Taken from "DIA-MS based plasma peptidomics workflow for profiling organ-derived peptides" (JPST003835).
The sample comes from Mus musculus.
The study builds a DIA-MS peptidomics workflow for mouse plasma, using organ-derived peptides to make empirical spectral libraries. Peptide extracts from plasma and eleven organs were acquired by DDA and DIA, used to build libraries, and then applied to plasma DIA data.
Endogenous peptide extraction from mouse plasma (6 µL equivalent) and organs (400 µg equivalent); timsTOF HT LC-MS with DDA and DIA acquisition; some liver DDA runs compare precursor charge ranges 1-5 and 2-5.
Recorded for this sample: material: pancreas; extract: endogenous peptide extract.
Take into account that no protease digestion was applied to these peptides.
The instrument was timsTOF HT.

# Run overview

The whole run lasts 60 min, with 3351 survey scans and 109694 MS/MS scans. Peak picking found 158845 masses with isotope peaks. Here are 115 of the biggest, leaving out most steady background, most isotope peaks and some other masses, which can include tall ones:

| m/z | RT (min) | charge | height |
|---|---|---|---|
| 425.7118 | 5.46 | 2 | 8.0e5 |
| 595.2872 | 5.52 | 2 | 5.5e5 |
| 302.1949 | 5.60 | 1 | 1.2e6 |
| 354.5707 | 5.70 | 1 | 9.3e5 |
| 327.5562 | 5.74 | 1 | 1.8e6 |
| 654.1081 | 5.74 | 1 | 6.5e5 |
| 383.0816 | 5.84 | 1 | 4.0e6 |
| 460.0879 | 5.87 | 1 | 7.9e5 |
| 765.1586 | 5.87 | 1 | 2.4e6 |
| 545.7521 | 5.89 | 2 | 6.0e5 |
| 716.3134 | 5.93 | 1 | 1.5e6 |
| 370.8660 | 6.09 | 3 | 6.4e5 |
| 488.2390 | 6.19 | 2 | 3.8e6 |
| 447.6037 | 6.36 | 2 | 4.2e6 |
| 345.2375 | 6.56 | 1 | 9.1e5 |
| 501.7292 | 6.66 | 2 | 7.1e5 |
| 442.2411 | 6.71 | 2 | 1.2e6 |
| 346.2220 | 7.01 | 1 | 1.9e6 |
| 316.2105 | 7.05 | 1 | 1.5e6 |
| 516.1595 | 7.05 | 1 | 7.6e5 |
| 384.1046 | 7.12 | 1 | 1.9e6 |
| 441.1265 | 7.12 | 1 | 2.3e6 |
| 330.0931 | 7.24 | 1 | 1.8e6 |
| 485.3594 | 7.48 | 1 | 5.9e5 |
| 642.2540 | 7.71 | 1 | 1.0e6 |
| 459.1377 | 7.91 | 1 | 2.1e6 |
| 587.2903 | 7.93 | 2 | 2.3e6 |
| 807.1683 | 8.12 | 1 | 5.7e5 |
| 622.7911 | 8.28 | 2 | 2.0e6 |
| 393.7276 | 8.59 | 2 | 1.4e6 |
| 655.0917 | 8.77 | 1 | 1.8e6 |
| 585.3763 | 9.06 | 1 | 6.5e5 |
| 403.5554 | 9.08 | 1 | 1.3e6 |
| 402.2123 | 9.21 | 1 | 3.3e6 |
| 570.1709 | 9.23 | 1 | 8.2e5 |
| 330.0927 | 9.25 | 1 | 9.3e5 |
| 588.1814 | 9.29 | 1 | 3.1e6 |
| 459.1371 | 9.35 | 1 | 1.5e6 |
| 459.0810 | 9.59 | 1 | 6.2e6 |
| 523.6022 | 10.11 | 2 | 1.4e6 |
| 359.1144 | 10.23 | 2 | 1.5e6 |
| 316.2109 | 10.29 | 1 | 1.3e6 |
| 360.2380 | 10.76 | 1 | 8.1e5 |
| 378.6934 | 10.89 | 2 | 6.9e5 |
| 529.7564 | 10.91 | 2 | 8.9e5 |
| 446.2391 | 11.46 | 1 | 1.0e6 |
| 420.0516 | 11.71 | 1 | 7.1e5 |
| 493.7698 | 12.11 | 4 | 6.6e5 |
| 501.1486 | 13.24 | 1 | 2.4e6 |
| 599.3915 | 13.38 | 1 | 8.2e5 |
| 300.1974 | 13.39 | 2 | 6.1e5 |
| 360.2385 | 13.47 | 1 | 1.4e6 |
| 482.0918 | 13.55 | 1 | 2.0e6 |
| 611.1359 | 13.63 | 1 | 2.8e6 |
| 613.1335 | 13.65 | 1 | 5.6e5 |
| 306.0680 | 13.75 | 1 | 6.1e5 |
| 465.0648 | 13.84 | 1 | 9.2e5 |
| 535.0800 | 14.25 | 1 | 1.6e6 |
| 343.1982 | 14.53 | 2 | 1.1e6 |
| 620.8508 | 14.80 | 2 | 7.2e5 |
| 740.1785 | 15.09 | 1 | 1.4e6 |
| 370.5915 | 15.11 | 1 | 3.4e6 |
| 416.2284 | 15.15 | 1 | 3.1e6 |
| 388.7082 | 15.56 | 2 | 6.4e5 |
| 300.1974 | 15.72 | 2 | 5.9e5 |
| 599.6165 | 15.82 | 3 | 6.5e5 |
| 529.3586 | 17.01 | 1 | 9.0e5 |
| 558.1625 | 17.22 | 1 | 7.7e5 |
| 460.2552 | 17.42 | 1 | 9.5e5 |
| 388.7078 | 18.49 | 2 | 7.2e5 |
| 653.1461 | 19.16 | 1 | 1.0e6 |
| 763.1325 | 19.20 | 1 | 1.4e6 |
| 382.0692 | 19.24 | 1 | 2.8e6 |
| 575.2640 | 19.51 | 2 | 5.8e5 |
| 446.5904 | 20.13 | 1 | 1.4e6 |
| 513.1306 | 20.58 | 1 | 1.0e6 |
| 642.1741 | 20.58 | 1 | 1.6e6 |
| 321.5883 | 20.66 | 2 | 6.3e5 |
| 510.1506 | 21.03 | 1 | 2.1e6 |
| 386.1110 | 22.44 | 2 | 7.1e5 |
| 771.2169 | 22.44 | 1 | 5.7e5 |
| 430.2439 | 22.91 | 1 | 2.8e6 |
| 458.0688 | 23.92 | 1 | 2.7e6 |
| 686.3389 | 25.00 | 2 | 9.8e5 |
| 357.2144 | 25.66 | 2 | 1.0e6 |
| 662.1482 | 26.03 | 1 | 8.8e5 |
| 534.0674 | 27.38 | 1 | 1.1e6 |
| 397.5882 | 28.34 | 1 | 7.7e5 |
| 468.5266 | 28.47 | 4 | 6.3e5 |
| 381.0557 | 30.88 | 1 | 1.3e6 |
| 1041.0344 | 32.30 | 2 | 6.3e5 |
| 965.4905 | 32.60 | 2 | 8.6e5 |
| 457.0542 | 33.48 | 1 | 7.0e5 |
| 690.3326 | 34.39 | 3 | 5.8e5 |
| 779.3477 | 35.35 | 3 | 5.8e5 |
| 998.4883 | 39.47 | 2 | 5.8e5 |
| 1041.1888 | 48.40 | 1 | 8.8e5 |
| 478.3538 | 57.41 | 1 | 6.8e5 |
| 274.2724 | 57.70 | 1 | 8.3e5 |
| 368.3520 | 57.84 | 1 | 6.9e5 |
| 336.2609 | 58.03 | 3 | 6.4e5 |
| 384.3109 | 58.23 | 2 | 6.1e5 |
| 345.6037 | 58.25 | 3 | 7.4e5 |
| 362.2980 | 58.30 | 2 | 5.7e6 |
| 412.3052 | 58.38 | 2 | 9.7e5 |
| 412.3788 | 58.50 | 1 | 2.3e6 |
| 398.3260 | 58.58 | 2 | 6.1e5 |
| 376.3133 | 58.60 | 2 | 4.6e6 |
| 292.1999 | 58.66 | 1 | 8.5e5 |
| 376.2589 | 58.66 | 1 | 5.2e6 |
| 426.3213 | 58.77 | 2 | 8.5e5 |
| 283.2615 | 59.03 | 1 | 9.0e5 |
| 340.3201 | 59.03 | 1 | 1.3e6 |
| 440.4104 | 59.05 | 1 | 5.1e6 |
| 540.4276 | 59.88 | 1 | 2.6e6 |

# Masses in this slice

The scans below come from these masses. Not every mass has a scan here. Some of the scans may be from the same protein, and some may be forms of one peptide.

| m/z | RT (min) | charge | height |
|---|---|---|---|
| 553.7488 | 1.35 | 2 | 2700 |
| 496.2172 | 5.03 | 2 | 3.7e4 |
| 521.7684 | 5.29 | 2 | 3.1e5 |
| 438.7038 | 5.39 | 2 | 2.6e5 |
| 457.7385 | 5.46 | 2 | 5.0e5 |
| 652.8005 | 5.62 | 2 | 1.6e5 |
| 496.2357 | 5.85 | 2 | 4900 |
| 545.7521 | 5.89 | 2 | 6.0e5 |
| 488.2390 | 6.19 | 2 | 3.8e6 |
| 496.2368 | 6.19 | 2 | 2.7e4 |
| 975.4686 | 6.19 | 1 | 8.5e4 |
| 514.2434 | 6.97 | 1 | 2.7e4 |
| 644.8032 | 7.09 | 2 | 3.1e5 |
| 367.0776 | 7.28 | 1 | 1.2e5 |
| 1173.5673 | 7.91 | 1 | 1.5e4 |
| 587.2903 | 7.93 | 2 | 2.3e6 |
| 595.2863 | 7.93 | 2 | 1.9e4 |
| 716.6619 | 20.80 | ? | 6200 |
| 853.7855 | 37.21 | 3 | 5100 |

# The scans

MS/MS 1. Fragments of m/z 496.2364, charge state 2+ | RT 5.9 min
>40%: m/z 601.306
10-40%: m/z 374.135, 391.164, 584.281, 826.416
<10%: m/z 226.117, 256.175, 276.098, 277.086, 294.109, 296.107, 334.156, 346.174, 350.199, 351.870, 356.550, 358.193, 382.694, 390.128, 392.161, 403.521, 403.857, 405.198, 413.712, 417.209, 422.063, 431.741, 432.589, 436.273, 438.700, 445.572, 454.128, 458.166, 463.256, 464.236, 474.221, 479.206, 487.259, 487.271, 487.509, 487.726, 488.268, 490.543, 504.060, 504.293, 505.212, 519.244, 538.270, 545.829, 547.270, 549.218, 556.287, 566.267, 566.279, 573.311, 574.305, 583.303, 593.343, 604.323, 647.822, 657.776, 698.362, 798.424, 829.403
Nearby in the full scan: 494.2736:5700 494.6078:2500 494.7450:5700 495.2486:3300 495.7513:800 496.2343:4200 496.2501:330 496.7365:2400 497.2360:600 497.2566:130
Peptide call: VRSGSNPQM(+15.99) [0.99]
From: Islet amyloid polypeptide (Iapp, P12968)
Assigned peaks: 601.306 b6; 826.416 b8; 584.281 b6-NH3; 391.164 y3; 374.135 y3-NH3; 573.311 a6; 583.303 b6-H2O; 226.117 int. PQ; 798.424 a8; 294.109 y2; 487.259 b5; 405.198 b8-NH3 2+; 464.236 precursor-CH4SO 2+; 413.712 b8 2+; 505.212 y4; 256.175 b2; 277.086 y2-NH3; 487.726 precursor-NH3 2+; 698.362 b7

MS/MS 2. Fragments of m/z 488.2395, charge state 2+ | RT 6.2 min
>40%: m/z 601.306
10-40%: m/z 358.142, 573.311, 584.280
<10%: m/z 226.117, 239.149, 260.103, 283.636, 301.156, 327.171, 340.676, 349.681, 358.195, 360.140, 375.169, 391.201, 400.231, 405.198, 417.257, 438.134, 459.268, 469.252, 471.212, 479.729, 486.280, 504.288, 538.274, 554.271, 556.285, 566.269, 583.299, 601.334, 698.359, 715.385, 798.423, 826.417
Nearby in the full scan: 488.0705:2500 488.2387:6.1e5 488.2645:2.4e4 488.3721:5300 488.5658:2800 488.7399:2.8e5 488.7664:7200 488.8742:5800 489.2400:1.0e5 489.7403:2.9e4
Compared with scan 1, the neutral mass is about 15.99 Da lighter. The peaks in common include that scan's b6, b7 and b8. Shifted by that mass: that scan's y3 to 375.169.
Peptide call: VRSGSNPQM [0.95]
From: Islet amyloid polypeptide (Iapp, P12968)
Assigned peaks: 601.306 b6; 584.280 b6-NH3; 358.142 y3-NH3; 573.311 a6; 375.169 y3; 826.417 b8; 349.681 b7 2+; 226.117 int. PQ; 469.252 b5-H2O; 798.423 a8; 405.198 b8-NH3 2+; 583.299 b6-H2O; 479.729 precursor-NH3 2+; 698.359 b7; 239.149 b2-NH3; 400.231 b4; 301.156 b6 2+; 340.676 b7-H2O 2+

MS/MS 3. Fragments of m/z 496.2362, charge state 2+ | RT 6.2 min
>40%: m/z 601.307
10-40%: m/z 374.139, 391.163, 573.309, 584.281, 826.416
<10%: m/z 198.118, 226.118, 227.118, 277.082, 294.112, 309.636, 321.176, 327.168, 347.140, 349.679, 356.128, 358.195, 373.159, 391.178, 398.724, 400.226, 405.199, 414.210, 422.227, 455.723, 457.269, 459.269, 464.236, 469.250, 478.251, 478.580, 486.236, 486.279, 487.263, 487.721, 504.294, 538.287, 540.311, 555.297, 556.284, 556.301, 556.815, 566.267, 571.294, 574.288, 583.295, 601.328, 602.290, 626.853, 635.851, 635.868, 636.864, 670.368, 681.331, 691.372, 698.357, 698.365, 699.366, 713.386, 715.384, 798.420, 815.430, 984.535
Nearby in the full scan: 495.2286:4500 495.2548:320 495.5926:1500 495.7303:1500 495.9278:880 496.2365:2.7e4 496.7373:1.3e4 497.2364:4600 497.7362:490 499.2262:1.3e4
The same precursor as scan 1 and at about the same time. Shared peaks include scan 1's b5, b6, b7, b8, y2 and y3.
Peptide call: VRSGSNPQM(+15.99) [0.99]
From: Islet amyloid polypeptide (Iapp, P12968)
Assigned peaks: 601.307 b6; 826.416 b8; 391.163 y3; 374.139 y3-NH3; 584.281 b6-NH3; 573.309 a6; 487.263 b5; 798.420 a8; 469.250 b5-H2O; 327.168 y3-CH4SO; 405.199 b8-NH3 2+; 277.082 y2-NH3; 226.118 int. PQ; 349.679 b7 2+; 487.721 precursor-NH3 2+; 294.112 y2; 459.269 a5; 464.236 precursor-CH4SO 2+; 583.295 b6-H2O; 400.226 b4; 681.331 b7-NH3; 698.357 b7

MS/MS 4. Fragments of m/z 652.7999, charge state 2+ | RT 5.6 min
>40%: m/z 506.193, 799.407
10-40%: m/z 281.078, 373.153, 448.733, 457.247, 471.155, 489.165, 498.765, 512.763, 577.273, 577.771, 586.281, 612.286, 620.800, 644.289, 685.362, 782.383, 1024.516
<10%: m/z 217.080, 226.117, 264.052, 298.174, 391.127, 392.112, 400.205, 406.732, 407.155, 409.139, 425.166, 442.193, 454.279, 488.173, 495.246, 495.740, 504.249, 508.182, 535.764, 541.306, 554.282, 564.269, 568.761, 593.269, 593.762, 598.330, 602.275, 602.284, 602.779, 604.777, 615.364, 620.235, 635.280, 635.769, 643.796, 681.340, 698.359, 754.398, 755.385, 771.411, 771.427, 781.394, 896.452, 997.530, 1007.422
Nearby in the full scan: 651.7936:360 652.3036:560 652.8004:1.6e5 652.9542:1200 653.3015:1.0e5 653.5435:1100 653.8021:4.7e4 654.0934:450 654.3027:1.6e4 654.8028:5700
Peptide call: TPVRSGSNPQM(+15.99)D [0.99]
From: Islet amyloid polypeptide (Iapp, P12968)
Assigned peaks: 799.407 b8; 506.193 y4; 1024.516 b10; 512.763 b10 2+; 620.800 precursor-CH4SO 2+; 281.078 y2; 586.281 b11 2+; 644.289 precursor-NH3 2+; 685.362 b7; 577.771 b11-NH3 2+; 489.165 y4-NH3; 782.383 b8-NH3; 577.273 b11-H2O 2+; 373.153 int. PQM(+15.99); 448.733 b9 2+; 504.249 b10-NH3 2+; 454.279 b4; 400.205 b8 2+; 643.796 precursor-H2O 2+; 442.193 y4-CH4SO; 620.235 y5; 602.779 y11 2+ isotope; 771.411 a8; 602.275 y11 2+; 392.112 y3-NH3; 217.080 y2-CH4SO; 391.127 y3-H2O; 598.330 b6; 781.394 b8-H2O; 541.306 b5; 1007.422 y9; 298.174 b3; 226.117 int. PQ; 593.269 y11-H2O 2+; 593.762 y11-NH3 2+; 409.139 y3; 896.452 b9

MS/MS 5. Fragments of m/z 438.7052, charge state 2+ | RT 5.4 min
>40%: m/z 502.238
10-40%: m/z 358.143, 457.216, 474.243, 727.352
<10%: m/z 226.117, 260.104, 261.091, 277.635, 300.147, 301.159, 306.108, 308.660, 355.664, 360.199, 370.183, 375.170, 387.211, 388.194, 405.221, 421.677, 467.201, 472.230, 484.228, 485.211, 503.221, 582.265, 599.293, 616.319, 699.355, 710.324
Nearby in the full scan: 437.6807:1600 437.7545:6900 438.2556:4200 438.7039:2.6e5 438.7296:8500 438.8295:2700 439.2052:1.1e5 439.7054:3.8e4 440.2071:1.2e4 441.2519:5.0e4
Against scan 2, the neutral mass is about 99.07 Da lighter. Shared peaks include scan 2's y3. Moved by the same mass, divided by the ion's charge: scan 2's b4 to 301.159 (b3 here), b6 to 502.238 (b5 here), b7 to 599.293 (b6 here), b7 2+ to 300.147 (b6 2+ here), b8 to 727.352 (b7 here).
Peptide call: RSGSNPQM [0.95]
From: Islet amyloid polypeptide (Iapp, P12968)
Assigned peaks: 502.238 b5; 474.243 a5; 358.143 y3-NH3; 727.352 b7; 300.147 b6 2+; 388.194 b4; 485.211 b5-NH3; 375.170 y3; 699.355 a7; 355.664 b7-NH3 2+; 226.117 int. PQ; 370.183 b4-H2O; 484.228 b5-H2O; 599.293 b6; 360.199 a4; 261.091 y2-NH3; 301.159 b3; 582.265 b6-NH3; 710.324 b7-NH3; 260.104 y2-H2O

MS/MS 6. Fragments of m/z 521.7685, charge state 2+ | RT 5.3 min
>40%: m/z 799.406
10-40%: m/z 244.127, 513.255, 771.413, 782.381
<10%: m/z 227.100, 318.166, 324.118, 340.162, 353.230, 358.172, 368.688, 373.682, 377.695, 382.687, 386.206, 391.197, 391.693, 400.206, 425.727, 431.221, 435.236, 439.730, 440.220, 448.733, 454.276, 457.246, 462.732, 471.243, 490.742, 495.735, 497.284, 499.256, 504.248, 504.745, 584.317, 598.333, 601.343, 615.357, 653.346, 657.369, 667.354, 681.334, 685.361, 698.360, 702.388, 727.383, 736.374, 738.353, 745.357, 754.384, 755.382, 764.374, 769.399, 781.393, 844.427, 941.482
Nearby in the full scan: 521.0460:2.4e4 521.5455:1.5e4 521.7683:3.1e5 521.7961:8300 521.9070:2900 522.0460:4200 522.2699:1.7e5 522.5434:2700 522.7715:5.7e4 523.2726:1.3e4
Against scan 4, this peptide measures about 262.06 Da lighter. Recurring here: scan 4's b4, b6, b7, b8, b8 2+ and b9 2+. Shifted by that mass, divided by the ion's charge: that scan's y4 to 244.127 (y2 here), y5 to 358.172 (y3 here), y9 to 745.357 (y7 here), y11 2+ to 471.243 (y9 2+ here).
Peptide call: TPVRSGSNPQ [0.99]
From: Islet amyloid polypeptide (Iapp, P12968)
Assigned peaks: 799.406 b8; 244.127 y2; 782.381 b8-NH3; 513.255 precursor-NH3 2+; 771.413 a8; 685.361 b7; 400.206 b8 2+; 448.733 b9 2+; 454.276 b4; 471.243 y9 2+; 227.100 y2-NH3; 745.357 y7; 598.333 b6; 462.732 y9-NH3 2+; 657.369 a7; 844.427 y8; 781.393 b8-H2O; 439.730 b9-H2O 2+; 667.354 b7-H2O; 584.317 int. PVRSGS; 391.197 b8-H2O 2+; 353.230 int. PVR; 440.220 b9-NH3 2+; 358.172 y3; 941.482 y9; 391.693 b8-NH3 2+; 497.284 int. PVRSG; 340.162 y3-H2O

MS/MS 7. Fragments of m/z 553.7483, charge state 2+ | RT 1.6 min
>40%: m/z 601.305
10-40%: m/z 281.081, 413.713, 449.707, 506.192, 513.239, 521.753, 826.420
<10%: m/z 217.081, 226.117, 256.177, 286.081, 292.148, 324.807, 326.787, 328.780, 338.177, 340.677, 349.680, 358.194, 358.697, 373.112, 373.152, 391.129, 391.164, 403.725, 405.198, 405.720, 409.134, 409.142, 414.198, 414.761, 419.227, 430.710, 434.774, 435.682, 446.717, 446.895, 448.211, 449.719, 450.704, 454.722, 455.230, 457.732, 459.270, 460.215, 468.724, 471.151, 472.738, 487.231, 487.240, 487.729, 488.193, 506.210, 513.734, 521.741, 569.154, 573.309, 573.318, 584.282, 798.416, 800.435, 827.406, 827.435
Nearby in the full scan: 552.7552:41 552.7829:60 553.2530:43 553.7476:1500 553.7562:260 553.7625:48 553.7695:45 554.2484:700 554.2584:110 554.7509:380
Against scan 1, this peptide measures about 115.02 Da heavier. The peaks in common include that scan's b2, b6, b8 and b8 2+. Shifted by that mass: that scan's y2 to 409.142 (y3 here), y3 to 506.192 (y4 here).
Peptide call: VRSGSNPQM(+15.99)D [0.99]
From: Islet amyloid polypeptide (Iapp, P12968)
Assigned peaks: 601.305 b6; 826.420 b8; 506.192 y4; 521.753 precursor-CH4SO 2+; 281.081 y2; 413.713 b8 2+; 584.282 b6-NH3; 487.729 b9 2+ isotope; 487.231 b9 2+; 340.677 b7-H2O 2+; 226.117 int. PQ; 349.680 b7 2+; 405.198 b8-NH3 2+; 409.142 y3; 573.309 a6; 217.081 y2-CH4SO; 292.148 b6-H2O 2+; 391.129 y3-H2O; 373.152 int. PQM(+15.99); 256.177 b2

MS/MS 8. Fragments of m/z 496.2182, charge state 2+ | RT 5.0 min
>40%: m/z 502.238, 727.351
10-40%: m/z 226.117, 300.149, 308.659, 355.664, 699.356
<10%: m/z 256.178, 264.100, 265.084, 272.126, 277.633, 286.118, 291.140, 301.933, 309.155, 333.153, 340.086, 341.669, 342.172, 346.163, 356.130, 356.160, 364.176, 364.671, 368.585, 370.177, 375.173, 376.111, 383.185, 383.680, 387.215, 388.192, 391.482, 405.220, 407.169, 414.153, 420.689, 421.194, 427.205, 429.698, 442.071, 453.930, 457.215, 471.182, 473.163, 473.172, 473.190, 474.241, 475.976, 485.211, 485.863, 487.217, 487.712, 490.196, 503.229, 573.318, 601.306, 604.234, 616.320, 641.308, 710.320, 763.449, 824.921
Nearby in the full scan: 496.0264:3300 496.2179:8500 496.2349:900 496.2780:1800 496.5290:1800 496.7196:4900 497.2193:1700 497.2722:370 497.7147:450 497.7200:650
Compared with scan 5, this peptide measures about 115.03 Da heavier. Shared peaks include scan 5's b4, b5, b6 2+ and b7. Moved by the same mass: scan 5's y3 to 490.196 (y4 here).
Peptide call: RSGSNPQMD [0.99]
From: Islet amyloid polypeptide (Iapp, P12968)
Assigned peaks: 502.238 b5; 727.351 b7; 300.149 b6 2+; 699.356 a7; 355.664 b7-NH3 2+; 226.117 int. PQ; 473.172 y4-NH3; 429.698 b8 2+; 474.241 a5; 485.211 b5-NH3; 265.084 y2; 291.140 b6-H2O 2+; 364.176 b7 2+; 490.196 y4; 710.320 b7-NH3; 487.712 precursor-NH3 2+; 420.689 b8-H2O 2+; 388.192 b4; 604.234 y5; 376.111 y3-NH3; 370.177 b4-H2O; 487.217 precursor-H2O 2+

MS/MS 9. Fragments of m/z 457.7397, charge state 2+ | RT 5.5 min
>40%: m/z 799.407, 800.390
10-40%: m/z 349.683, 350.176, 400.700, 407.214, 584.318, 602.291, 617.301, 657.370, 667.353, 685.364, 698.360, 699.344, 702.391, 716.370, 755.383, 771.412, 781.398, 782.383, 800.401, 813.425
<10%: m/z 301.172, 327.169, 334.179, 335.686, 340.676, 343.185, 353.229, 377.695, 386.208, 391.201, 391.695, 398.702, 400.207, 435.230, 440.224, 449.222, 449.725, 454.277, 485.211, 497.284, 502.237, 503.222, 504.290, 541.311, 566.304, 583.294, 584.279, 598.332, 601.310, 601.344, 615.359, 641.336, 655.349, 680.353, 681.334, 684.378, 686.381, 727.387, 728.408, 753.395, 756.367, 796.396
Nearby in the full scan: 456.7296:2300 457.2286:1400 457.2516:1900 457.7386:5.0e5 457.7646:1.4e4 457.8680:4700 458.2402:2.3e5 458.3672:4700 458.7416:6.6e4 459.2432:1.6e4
Compared with scan 6, this peptide measures about 128.06 Da lighter. The peaks in common include that scan's b4, b6, b7, b8 and b8 2+. Shifted by that mass, divided by the ion's charge: scan 6's y7 to 617.301 (y6 here), y8 to 716.370 (y7 here), y9 to 813.425 (y8 here), y9 2+ to 407.214 (y8 2+ here).
Peptide call: TPVRSGSNP [0.99]
From: Islet amyloid polypeptide (Iapp, P12968)
Assigned peaks: 799.407 b8; 685.364 b7; 716.370 y7; 771.412 a8; 699.344 y7-NH3; 350.176 y7-NH3 2+; 698.360 y7-H2O; 813.425 y8; 782.383 b8-NH3; 407.214 y8 2+; 657.370 a7; 667.353 b7-H2O; 617.301 y6; 349.683 y7-H2O 2+; 584.318 int. PVRSGS; 781.398 b8-H2O; 400.207 b8 2+; 391.695 b8-NH3 2+; 398.702 y8-NH3 2+; 454.277 b4; 598.332 b6; 391.201 b8-H2O 2+; 343.185 b7 2+; 449.725 precursor-NH3 2+ isotope; 449.222 precursor-NH3 2+; 541.311 b5; 334.179 b7-H2O 2+; 353.229 int. PVR; 497.284 int. PVRSG; 796.396 y8-NH3

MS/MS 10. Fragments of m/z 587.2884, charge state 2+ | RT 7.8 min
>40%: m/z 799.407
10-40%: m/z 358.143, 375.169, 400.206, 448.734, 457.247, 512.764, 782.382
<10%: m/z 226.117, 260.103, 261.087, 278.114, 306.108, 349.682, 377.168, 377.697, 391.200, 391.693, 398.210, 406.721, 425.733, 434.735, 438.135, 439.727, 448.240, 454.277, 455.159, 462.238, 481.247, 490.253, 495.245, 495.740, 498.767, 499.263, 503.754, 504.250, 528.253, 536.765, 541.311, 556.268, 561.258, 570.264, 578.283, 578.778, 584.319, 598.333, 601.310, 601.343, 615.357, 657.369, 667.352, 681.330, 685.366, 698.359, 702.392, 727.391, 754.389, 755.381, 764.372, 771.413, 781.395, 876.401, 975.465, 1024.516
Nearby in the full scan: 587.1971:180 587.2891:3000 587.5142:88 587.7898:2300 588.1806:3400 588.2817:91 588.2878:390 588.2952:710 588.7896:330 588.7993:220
Relative to scan 6, the neutral mass is about 131.04 Da heavier. Recurring here: that scan's b4, b6, b7, b8, b8 2+ and b9 2+. Shifted by that mass, divided by the ion's charge: scan 6's y2 to 375.169 (y3 here), y7 to 876.401 (y8 here), y8 to 975.465 (y9 here), y9 2+ to 536.765 (y10 2+ here).
Peptide call: TPVRSGSNPQM [0.99]
From: Islet amyloid polypeptide (Iapp, P12968)
Assigned peaks: 799.407 b8; 375.169 y3; 358.143 y3-NH3; 448.734 b9 2+; 782.382 b8-NH3; 400.206 b8 2+; 512.764 b10 2+; 685.366 b7; 578.778 precursor-NH3 2+; 771.413 a8; 504.250 b10-NH3 2+; 226.117 int. PQ; 454.277 b4; 439.727 b9-H2O 2+; 781.395 b8-H2O; 391.200 b8-H2O 2+; 1024.516 b10; 541.311 b5; 598.333 b6; 657.369 a7; 584.319 int. PVRSGS; 536.765 y10 2+; 278.114 y2; 391.693 b8-NH3 2+; 876.401 y8; 528.253 y10-NH3 2+; 667.352 b7-H2O; 503.754 b10-H2O 2+; 578.283 precursor-H2O 2+; 975.465 y9; 261.087 y2-NH3

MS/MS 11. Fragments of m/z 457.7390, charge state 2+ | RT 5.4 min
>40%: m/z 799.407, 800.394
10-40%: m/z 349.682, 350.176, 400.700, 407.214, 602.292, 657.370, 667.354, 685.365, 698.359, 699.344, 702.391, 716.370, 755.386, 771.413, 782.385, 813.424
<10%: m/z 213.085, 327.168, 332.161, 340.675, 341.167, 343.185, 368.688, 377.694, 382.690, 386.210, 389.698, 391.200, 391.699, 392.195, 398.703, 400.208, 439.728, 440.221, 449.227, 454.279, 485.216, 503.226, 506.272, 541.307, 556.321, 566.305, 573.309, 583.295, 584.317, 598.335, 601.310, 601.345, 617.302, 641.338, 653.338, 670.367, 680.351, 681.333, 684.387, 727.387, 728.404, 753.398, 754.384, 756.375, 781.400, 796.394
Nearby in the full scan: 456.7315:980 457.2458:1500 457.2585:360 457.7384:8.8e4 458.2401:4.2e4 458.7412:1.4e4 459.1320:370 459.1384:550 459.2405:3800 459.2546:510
The same precursor as scan 9 and at about the same time. The peaks in common include scan 9's b7, b7 2+, b8, b8 2+, y6, y7, y8 and y8 2+.
Peptide call: TPVRSGSNP [0.99]
From: Islet amyloid polypeptide (Iapp, P12968)
Assigned peaks: 799.407 b8; 685.365 b7; 699.344 y7-NH3; 698.359 y7-H2O; 771.413 a8; 716.370 y7; 350.176 y7-NH3 2+; 782.385 b8-NH3; 813.424 y8; 407.214 y8 2+; 349.682 y7-H2O 2+; 667.354 b7-H2O; 657.370 a7; 617.302 y6; 598.335 b6; 400.208 b8 2+; 391.699 b8-NH3 2+; 584.317 int. PVRSGS; 454.279 b4; 781.400 b8-H2O; 398.703 y8-NH3 2+; 449.227 precursor-NH3 2+; 391.200 b8-H2O 2+; 213.085 y2-NH3; 796.394 y8-NH3; 541.307 b5; 343.185 b7 2+

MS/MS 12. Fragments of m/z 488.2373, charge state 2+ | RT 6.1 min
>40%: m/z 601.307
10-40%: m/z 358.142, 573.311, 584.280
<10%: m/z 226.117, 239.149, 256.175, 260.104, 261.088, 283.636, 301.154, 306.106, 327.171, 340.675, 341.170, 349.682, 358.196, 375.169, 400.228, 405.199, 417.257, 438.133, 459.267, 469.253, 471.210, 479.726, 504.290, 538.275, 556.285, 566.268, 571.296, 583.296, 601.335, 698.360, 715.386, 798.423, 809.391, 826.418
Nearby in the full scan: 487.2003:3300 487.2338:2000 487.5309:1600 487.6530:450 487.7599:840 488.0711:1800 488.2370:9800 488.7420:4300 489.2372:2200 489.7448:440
Same precursor as scan 2 and at about the same time. Recurring here: that scan's b4, b6, b6 2+, b7, b7 2+, b8 and y3.
Peptide call: VRSGSNPQM [0.99]
From: Islet amyloid polypeptide (Iapp, P12968)
Assigned peaks: 601.307 b6; 584.280 b6-NH3; 358.142 y3-NH3; 573.311 a6; 375.169 y3; 826.418 b8; 349.682 b7 2+; 226.117 int. PQ; 405.199 b8-NH3 2+; 798.423 a8; 469.253 b5-H2O; 583.296 b6-H2O; 479.726 precursor-NH3 2+; 698.360 b7; 400.228 b4; 261.088 y2-NH3; 239.149 b2-NH3; 260.104 y2-H2O; 341.170 b7-NH3 2+; 809.391 b8-NH3; 256.175 b2; 340.675 b7-H2O 2+; 301.154 b6 2+

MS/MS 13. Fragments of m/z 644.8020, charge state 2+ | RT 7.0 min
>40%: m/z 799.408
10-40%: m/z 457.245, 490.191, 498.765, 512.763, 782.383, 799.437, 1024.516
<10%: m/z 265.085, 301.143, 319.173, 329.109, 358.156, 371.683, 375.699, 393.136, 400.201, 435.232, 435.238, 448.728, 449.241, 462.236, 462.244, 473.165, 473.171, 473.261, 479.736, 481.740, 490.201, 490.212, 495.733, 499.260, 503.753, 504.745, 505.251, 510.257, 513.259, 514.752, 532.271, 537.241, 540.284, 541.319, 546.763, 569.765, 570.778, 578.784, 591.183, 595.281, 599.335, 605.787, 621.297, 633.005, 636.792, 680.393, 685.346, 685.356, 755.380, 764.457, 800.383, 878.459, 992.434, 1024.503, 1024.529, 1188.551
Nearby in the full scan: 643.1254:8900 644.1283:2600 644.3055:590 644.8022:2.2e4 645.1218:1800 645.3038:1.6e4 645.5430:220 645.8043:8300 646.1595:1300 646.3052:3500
Against scan 4, this peptide measures about 16.00 Da lighter. Recurring here: scan 4's b5, b7, b8, b8 2+, b9 2+, b10 and b10 2+. Moved by the same mass: that scan's y2 to 265.085, y4 to 490.201.
Peptide call: TPVRSGSNPQMD [0.90]
From: Islet amyloid polypeptide (Iapp, P12968)
Assigned peaks: 799.408 b8; 512.763 b10 2+; 1024.516 b10; 782.383 b8-NH3; 685.356 b7; 490.201 y4; 503.753 b10-H2O 2+; 473.171 y4-NH3; 400.201 b8 2+; 265.085 y2; 541.319 b5; 569.765 b11-NH3 2+; 537.241 y10-NH3 2+; 448.728 b9 2+; 878.459 b9-H2O

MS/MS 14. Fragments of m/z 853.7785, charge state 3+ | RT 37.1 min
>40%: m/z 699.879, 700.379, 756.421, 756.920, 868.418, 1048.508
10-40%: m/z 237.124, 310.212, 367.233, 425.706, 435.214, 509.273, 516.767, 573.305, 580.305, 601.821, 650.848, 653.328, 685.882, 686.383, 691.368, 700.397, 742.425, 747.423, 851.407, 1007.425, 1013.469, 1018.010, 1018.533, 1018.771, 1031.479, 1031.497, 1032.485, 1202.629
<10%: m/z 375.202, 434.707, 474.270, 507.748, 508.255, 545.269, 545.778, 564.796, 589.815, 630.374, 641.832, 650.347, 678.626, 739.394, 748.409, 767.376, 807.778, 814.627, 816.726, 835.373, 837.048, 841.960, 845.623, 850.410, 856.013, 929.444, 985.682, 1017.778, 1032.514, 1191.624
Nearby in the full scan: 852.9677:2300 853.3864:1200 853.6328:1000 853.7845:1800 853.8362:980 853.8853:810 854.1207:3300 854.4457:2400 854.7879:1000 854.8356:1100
Peptide call: NFLVRSSNNLGPVLPPTNVGSNTY-(-0.98) [0.90]
From: Islet amyloid polypeptide (Iapp, P12968)
Assigned peaks: 1048.508 y10; 700.379 b6-NH3; 699.879 b13 2+; 756.920 b14 2+ isotope; 756.421 b14 2+; 691.368 b13-NH3 2+; 1202.629 b11; 601.821 b11 2+; 509.273 int. PPTNV; 573.305 b10 2+; 747.423 b14-H2O 2+; 310.212 int. PVL; 516.767 b9 2+; 1031.479 y10-NH3; 367.233 int. LGPV; 474.270 b4; 1032.514 b9; 375.202 b3; 508.255 b9-NH3 2+; 650.347 b12 2+; 641.832 b12-NH3 2+; 630.374 b5; 564.796 b10-NH3 2+

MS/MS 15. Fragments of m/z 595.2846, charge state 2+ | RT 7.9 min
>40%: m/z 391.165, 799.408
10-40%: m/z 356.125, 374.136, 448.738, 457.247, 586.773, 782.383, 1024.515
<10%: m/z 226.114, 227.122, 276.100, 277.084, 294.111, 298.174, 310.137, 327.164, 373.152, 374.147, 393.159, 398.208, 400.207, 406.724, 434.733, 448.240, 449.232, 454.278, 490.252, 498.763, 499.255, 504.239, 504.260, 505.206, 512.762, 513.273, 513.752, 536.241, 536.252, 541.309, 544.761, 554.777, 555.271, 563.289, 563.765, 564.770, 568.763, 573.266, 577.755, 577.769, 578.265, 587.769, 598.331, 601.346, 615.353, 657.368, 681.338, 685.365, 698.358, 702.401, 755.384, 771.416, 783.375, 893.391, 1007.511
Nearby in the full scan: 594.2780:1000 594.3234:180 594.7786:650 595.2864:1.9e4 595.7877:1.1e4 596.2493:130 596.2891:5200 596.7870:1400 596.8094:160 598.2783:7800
Relative to scan 10, the neutral mass is about 15.99 Da heavier. The peaks in common include that scan's b5, b6, b7, b8, b8 2+, b9 2+, b10 and b10 2+. Moved by the same mass, divided by the ion's charge: scan 10's y2 to 294.111, y3 to 391.165, y10 2+ to 544.761.
Peptide call: TPVRSGSNPQM(+15.99) [0.99]
From: Islet amyloid polypeptide (Iapp, P12968)
Assigned peaks: 799.408 b8; 391.165 y3; 1024.515 b10; 374.136 y3-NH3; 586.773 precursor-NH3 2+; 448.738 b9 2+; 782.383 b8-NH3; 563.289 precursor-CH4SO 2+; 512.762 b10 2+; 454.278 b4; 400.207 b8 2+; 685.365 b7; 294.111 y2; 298.174 b3; 598.331 b6; 277.084 y2-NH3; 771.416 a8; 544.761 y10 2+; 276.100 y2-H2O; 505.206 y4; 373.152 y3-H2O; 541.309 b5; 536.252 y10-NH3 2+; 657.368 a7; 327.164 y3-CH4SO

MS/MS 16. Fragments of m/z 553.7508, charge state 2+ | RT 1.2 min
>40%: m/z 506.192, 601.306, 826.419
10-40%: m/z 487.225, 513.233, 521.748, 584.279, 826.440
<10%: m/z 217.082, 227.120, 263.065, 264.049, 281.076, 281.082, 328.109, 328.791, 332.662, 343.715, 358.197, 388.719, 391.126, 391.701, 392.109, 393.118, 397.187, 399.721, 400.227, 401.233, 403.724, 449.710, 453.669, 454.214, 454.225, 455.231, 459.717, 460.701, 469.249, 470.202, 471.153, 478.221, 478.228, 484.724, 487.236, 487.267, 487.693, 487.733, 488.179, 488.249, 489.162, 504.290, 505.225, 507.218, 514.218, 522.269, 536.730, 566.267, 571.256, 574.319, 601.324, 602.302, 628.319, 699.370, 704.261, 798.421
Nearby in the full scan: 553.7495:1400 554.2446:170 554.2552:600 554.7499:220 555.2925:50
The same precursor as scan 7 and at about the same time. Shared peaks include that scan's b6, b8, b9 2+, y2 and y4.
Peptide call: VRSGSNPQM(+15.99)D [0.99]
From: Islet amyloid polypeptide (Iapp, P12968)
Assigned peaks: 601.306 b6; 826.419 b8; 506.192 y4; 521.748 precursor-CH4SO 2+; 584.279 b6-NH3; 487.225 b9 2+; 487.267 b5; 489.162 y4-NH3; 392.109 y3-NH3; 798.421 a8; 469.249 b5-H2O; 263.065 y2-H2O; 281.082 y2; 391.126 y3-H2O; 217.082 y2-CH4SO; 400.227 b4; 478.221 b9-H2O 2+; 488.179 y4-H2O

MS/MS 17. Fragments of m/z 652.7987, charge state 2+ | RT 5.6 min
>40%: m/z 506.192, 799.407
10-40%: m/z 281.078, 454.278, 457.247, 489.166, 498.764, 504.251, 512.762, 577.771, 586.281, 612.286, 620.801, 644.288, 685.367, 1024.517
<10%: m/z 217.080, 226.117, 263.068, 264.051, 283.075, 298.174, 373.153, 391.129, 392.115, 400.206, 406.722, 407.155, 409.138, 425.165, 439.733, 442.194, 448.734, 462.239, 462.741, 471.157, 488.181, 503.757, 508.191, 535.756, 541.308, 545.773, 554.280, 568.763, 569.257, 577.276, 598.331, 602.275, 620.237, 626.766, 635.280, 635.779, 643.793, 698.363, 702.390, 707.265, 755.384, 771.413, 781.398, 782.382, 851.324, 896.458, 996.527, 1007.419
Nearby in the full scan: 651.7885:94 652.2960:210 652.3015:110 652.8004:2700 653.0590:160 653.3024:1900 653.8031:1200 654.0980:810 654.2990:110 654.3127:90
Same precursor as scan 4 and at about the same time. Shared peaks include that scan's b10 2+, b11 2+, y2, y3, y4, y5, y9 and y11 2+.
Peptide call: TPVRSGSNPQM(+15.99)D [0.99]
From: Islet amyloid polypeptide (Iapp, P12968)
Assigned peaks: 799.407 b8; 506.192 y4; 620.801 precursor-CH4SO 2+; 281.078 y2; 512.762 b10 2+; 586.281 b11 2+; 1024.517 b10; 644.288 precursor-NH3 2+; 489.166 y4-NH3; 685.367 b7; 577.771 b11-NH3 2+; 454.278 b4; 504.251 b10-NH3 2+; 373.153 int. PQM(+15.99); 782.382 b8-NH3; 448.734 b9 2+; 643.793 precursor-H2O 2+; 442.194 y4-CH4SO; 602.275 y11 2+; 771.413 a8; 577.276 b11-H2O 2+; 620.237 y5; 598.331 b6; 409.138 y3; 488.181 y4-H2O; 541.308 b5; 392.115 y3-NH3; 1007.419 y9; 400.206 b8 2+; 503.757 b10-H2O 2+; 781.398 b8-H2O; 217.080 y2-CH4SO; 996.527 a10; 226.117 int. PQ; 391.129 y3-H2O; 263.068 y2-H2O; 298.174 b3; 896.458 b9; 851.324 y8; 439.733 b9-H2O 2+; 707.265 y6

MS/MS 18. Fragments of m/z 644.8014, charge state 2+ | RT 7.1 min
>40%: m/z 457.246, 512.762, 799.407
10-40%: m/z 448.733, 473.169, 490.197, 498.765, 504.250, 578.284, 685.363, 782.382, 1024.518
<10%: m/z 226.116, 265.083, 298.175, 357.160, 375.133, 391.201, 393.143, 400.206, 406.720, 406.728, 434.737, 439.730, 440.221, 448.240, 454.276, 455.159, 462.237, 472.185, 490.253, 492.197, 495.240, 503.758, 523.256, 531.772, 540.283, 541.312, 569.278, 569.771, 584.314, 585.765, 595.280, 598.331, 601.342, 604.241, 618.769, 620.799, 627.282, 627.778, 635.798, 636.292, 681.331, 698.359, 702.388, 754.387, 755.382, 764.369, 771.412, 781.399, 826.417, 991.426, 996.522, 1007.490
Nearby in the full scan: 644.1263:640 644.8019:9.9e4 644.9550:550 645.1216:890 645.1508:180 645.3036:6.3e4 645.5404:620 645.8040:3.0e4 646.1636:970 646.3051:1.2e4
The same precursor as scan 13 and at about the same time. Shared peaks include scan 13's b7, b8, b8 2+, b9 2+, b10, b10 2+, y2 and y4.
Peptide call: TPVRSGSNPQMD [0.99]
From: Islet amyloid polypeptide (Iapp, P12968)
Assigned peaks: 799.407 b8; 512.762 b10 2+; 490.197 y4; 1024.518 b10; 473.169 y4-NH3; 504.250 b10-NH3 2+; 448.733 b9 2+; 578.284 b11 2+; 782.382 b8-NH3; 685.363 b7; 636.292 precursor-NH3 2+; 400.206 b8 2+; 771.412 a8; 265.083 y2; 454.276 b4; 440.221 b9-NH3 2+; 357.160 int. PQM; 503.758 b10-H2O 2+; 569.771 b11-NH3 2+; 781.399 b8-H2O; 598.331 b6; 604.241 y5; 393.143 y3; 472.185 y4-H2O; 996.522 a10; 585.765 y11-NH3 2+; 1007.490 b10-NH3; 991.426 y9; 439.730 b9-H2O 2+; 541.312 b5; 375.133 y3-H2O; 391.201 b8-H2O 2+; 569.278 b11-H2O 2+; 635.798 precursor-H2O 2+; 584.314 int. PVRSGS; 298.175 b3

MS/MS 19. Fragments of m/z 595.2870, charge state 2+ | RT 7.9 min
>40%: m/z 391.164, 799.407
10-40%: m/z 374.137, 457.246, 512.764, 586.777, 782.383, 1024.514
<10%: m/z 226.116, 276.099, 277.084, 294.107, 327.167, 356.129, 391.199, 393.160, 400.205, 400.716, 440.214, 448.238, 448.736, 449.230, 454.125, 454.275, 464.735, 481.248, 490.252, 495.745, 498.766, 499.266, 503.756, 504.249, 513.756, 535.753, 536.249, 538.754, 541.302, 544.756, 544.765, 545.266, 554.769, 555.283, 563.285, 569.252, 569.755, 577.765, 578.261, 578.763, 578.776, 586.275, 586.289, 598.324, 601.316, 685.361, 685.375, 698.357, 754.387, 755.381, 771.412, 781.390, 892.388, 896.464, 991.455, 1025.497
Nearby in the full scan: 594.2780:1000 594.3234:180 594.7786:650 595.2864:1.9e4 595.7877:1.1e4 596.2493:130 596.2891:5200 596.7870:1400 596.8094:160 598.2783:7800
Same precursor as scan 15 and at about the same time. The peaks in common include that scan's b8, b8 2+, b9 2+, b10, b10 2+, y2, y3 and y10 2+.
Peptide call: TPVRSGSNPQM(+15.99) [0.99]
From: Islet amyloid polypeptide (Iapp, P12968)
Assigned peaks: 799.407 b8; 391.164 y3; 374.137 y3-NH3; 586.777 precursor-NH3 2+; 1024.514 b10; 512.764 b10 2+; 782.383 b8-NH3; 400.205 b8 2+; 771.412 a8; 685.361 b7; 327.167 y3-CH4SO; 586.275 precursor-H2O 2+; 536.249 y10-NH3 2+; 448.736 b9 2+; 781.390 b8-H2O; 454.275 b4; 892.388 y8; 276.099 y2-H2O; 563.285 precursor-CH4SO 2+; 896.464 b9; 504.249 b10-NH3 2+; 391.199 b8-H2O 2+; 541.302 b5; 277.084 y2-NH3; 535.753 y10-H2O 2+; 294.107 y2; 598.324 b6; 226.116 int. PQ; 440.214 b9-NH3 2+; 503.756 b10-H2O 2+; 544.765 y10 2+; 991.455 y9

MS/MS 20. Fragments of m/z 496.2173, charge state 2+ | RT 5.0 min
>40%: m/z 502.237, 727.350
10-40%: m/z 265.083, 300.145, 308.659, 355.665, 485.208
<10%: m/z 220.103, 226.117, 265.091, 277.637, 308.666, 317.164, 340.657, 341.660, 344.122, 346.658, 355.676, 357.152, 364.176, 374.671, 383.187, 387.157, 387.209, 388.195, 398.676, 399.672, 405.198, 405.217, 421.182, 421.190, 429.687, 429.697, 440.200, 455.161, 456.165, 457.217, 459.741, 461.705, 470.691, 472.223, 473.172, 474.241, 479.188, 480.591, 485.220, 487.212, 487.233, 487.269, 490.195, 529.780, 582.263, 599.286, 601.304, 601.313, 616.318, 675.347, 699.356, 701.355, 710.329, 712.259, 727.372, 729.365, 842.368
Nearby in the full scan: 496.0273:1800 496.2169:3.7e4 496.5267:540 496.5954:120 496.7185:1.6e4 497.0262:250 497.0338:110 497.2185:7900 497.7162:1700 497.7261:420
Same precursor as scan 8 and at about the same time. The peaks in common include that scan's b4, b5, b6 2+, b7, b7 2+, b8 2+, y2 and y4.
Peptide call: RSGSNPQMD [0.99]
From: Islet amyloid polypeptide (Iapp, P12968)
Assigned peaks: 502.237 b5; 727.350 b7; 355.665 b7-NH3 2+; 300.145 b6 2+; 265.083 y2; 485.208 b5-NH3; 699.356 a7; 226.117 int. PQ; 474.241 a5; 473.172 y4-NH3; 364.176 b7 2+; 388.195 b4; 490.195 y4; 599.286 b6; 582.263 b6-NH3; 710.329 b7-NH3; 429.697 b8 2+; 487.212 precursor-H2O 2+; 421.182 b8-NH3 2+

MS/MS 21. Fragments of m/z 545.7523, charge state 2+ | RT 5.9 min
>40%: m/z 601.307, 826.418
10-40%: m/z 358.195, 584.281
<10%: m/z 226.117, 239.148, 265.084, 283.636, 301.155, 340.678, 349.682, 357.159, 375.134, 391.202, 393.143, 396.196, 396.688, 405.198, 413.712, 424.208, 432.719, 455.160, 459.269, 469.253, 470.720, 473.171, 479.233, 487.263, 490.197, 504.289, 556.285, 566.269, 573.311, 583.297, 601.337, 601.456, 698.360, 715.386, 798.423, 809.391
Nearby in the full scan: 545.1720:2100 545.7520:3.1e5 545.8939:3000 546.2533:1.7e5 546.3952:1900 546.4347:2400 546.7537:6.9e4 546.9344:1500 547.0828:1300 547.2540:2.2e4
Compared with scan 7, the neutral mass is about 15.99 Da lighter. Shared peaks include that scan's b6, b7 2+, b8 and b8 2+. Moved by the same mass, divided by the ion's charge: scan 7's b9 2+ to 479.233, y2 to 265.084, y3 to 393.143, y4 to 490.197.
Peptide call: VRSGSNPQMD [0.99]
From: Islet amyloid polypeptide (Iapp, P12968)
Assigned peaks: 601.307 b6; 826.418 b8; 584.281 b6-NH3; 349.682 b7 2+; 798.423 a8; 490.197 y4; 473.171 y4-NH3; 226.117 int. PQ; 573.311 a6; 487.263 b5; 265.084 y2; 405.198 b8-NH3 2+; 413.712 b8 2+; 479.233 b9 2+; 809.391 b8-NH3; 698.360 b7; 357.159 int. PQM; 469.253 b5-H2O; 583.297 b6-H2O; 301.155 b6 2+; 393.143 y3; 375.134 y3-H2O; 459.269 a5; 239.148 b2-NH3; 340.678 b7-H2O 2+; 470.720 b9-NH3 2+

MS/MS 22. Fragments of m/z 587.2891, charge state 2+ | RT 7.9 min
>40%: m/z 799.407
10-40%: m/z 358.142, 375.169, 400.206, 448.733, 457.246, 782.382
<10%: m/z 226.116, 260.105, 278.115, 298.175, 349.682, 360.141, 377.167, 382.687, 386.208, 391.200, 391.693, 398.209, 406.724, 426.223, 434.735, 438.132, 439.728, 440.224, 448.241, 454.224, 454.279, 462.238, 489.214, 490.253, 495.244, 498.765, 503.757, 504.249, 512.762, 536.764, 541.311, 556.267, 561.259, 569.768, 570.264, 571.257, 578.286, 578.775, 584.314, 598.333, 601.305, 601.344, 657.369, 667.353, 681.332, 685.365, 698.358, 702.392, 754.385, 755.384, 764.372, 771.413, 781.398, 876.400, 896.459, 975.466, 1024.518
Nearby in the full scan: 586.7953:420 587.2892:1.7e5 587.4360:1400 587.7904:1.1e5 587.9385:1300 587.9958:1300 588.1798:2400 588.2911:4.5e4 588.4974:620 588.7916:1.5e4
Same precursor as scan 10 and at about the same time. The peaks in common include that scan's b9 2+, b10, b10 2+, y2, y3, y8, y9 and y10 2+.
Peptide call: TPVRSGSNPQM [0.99]
From: Islet amyloid polypeptide (Iapp, P12968)
Assigned peaks: 799.407 b8; 375.169 y3; 358.142 y3-NH3; 782.382 b8-NH3; 448.733 b9 2+; 400.206 b8 2+; 512.762 b10 2+; 685.365 b7; 578.775 precursor-NH3 2+; 771.413 a8; 504.249 b10-NH3 2+; 1024.518 b10; 781.398 b8-H2O; 454.279 b4; 439.728 b9-H2O 2+; 440.224 b9-NH3 2+; 598.333 b6; 391.693 b8-NH3 2+; 278.115 y2; 391.200 b8-H2O 2+; 876.400 y8; 489.214 y4; 541.311 b5; 975.466 y9; 260.105 y2-H2O; 298.175 b3; 503.757 b10-H2O 2+; 536.764 y10 2+; 584.314 int. PVRSGS; 667.353 b7-H2O; 578.286 precursor-H2O 2+; 896.459 b9; 657.369 a7

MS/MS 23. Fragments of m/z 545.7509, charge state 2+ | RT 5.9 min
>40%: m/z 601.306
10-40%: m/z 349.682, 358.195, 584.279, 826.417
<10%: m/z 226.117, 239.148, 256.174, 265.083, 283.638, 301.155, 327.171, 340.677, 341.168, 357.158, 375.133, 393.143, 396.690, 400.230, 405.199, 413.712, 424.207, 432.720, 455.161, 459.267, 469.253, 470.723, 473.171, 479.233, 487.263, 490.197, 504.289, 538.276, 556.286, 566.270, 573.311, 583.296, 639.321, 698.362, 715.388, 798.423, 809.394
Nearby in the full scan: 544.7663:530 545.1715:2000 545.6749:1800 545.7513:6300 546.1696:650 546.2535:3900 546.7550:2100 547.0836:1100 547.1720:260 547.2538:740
Same precursor as scan 21 and at about the same time. The peaks in common include scan 21's b7, b7 2+, b8, b8 2+, b9 2+, y2, y3 and y4.
Peptide call: VRSGSNPQMD [0.99]
From: Islet amyloid polypeptide (Iapp, P12968)
Assigned peaks: 601.306 b6; 826.417 b8; 584.279 b6-NH3; 349.682 b7 2+; 490.197 y4; 798.423 a8; 473.171 y4-NH3; 226.117 int. PQ; 573.311 a6; 265.083 y2; 487.263 b5; 405.199 b8-NH3 2+; 479.233 b9 2+; 413.712 b8 2+; 809.394 b8-NH3; 698.362 b7; 583.296 b6-H2O; 469.253 b5-H2O; 301.155 b6 2+; 470.723 b9-NH3 2+; 341.168 b7-NH3 2+; 239.148 b2-NH3; 375.133 y3-H2O; 459.267 a5; 357.158 int. PQM; 393.143 y3; 400.230 b4; 340.677 b7-H2O 2+; 256.174 b2

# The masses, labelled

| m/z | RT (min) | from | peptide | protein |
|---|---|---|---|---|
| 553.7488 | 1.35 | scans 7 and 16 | VRSGSNPQM(+15.99)D | Iapp |
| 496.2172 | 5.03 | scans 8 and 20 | RSGSNPQMD | Iapp |
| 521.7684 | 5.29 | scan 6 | TPVRSGSNPQ | Iapp |
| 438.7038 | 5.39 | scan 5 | RSGSNPQM | Iapp |
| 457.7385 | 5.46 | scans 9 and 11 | TPVRSGSNP | Iapp |
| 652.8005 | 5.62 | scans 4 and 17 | TPVRSGSNPQM(+15.99)D | Iapp |
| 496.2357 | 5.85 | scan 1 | VRSGSNPQM(+15.99) | Iapp |
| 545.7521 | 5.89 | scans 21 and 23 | VRSGSNPQMD | Iapp |
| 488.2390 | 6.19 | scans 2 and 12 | VRSGSNPQM | Iapp |
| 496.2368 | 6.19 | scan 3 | VRSGSNPQM(+15.99) | Iapp |
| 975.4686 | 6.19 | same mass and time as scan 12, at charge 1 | VRSGSNPQM | Iapp |
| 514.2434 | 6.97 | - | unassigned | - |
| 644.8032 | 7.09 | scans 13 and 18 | TPVRSGSNPQMD | Iapp |
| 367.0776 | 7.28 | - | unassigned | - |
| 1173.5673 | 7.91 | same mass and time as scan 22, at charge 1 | TPVRSGSNPQM | Iapp |
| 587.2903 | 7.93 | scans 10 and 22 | TPVRSGSNPQM | Iapp |
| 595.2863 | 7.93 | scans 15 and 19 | TPVRSGSNPQM(+15.99) | Iapp |
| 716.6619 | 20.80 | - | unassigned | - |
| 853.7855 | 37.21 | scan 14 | NFLVRSSNNLGPVLPPTNVGSNTY-(-0.98) | Iapp |

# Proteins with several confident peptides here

- Scans 1, 2, 3, 4, 5, 6, 7, 8, 9, 10, 11, 12, 13, 14, 15, 16, 17, 18, 19, 20, 21, 22 and 23: 9 peptides of Islet amyloid polypeptide (Iapp, P12968). These scans cover residues 24-35 and 51-74 of its 93 residues.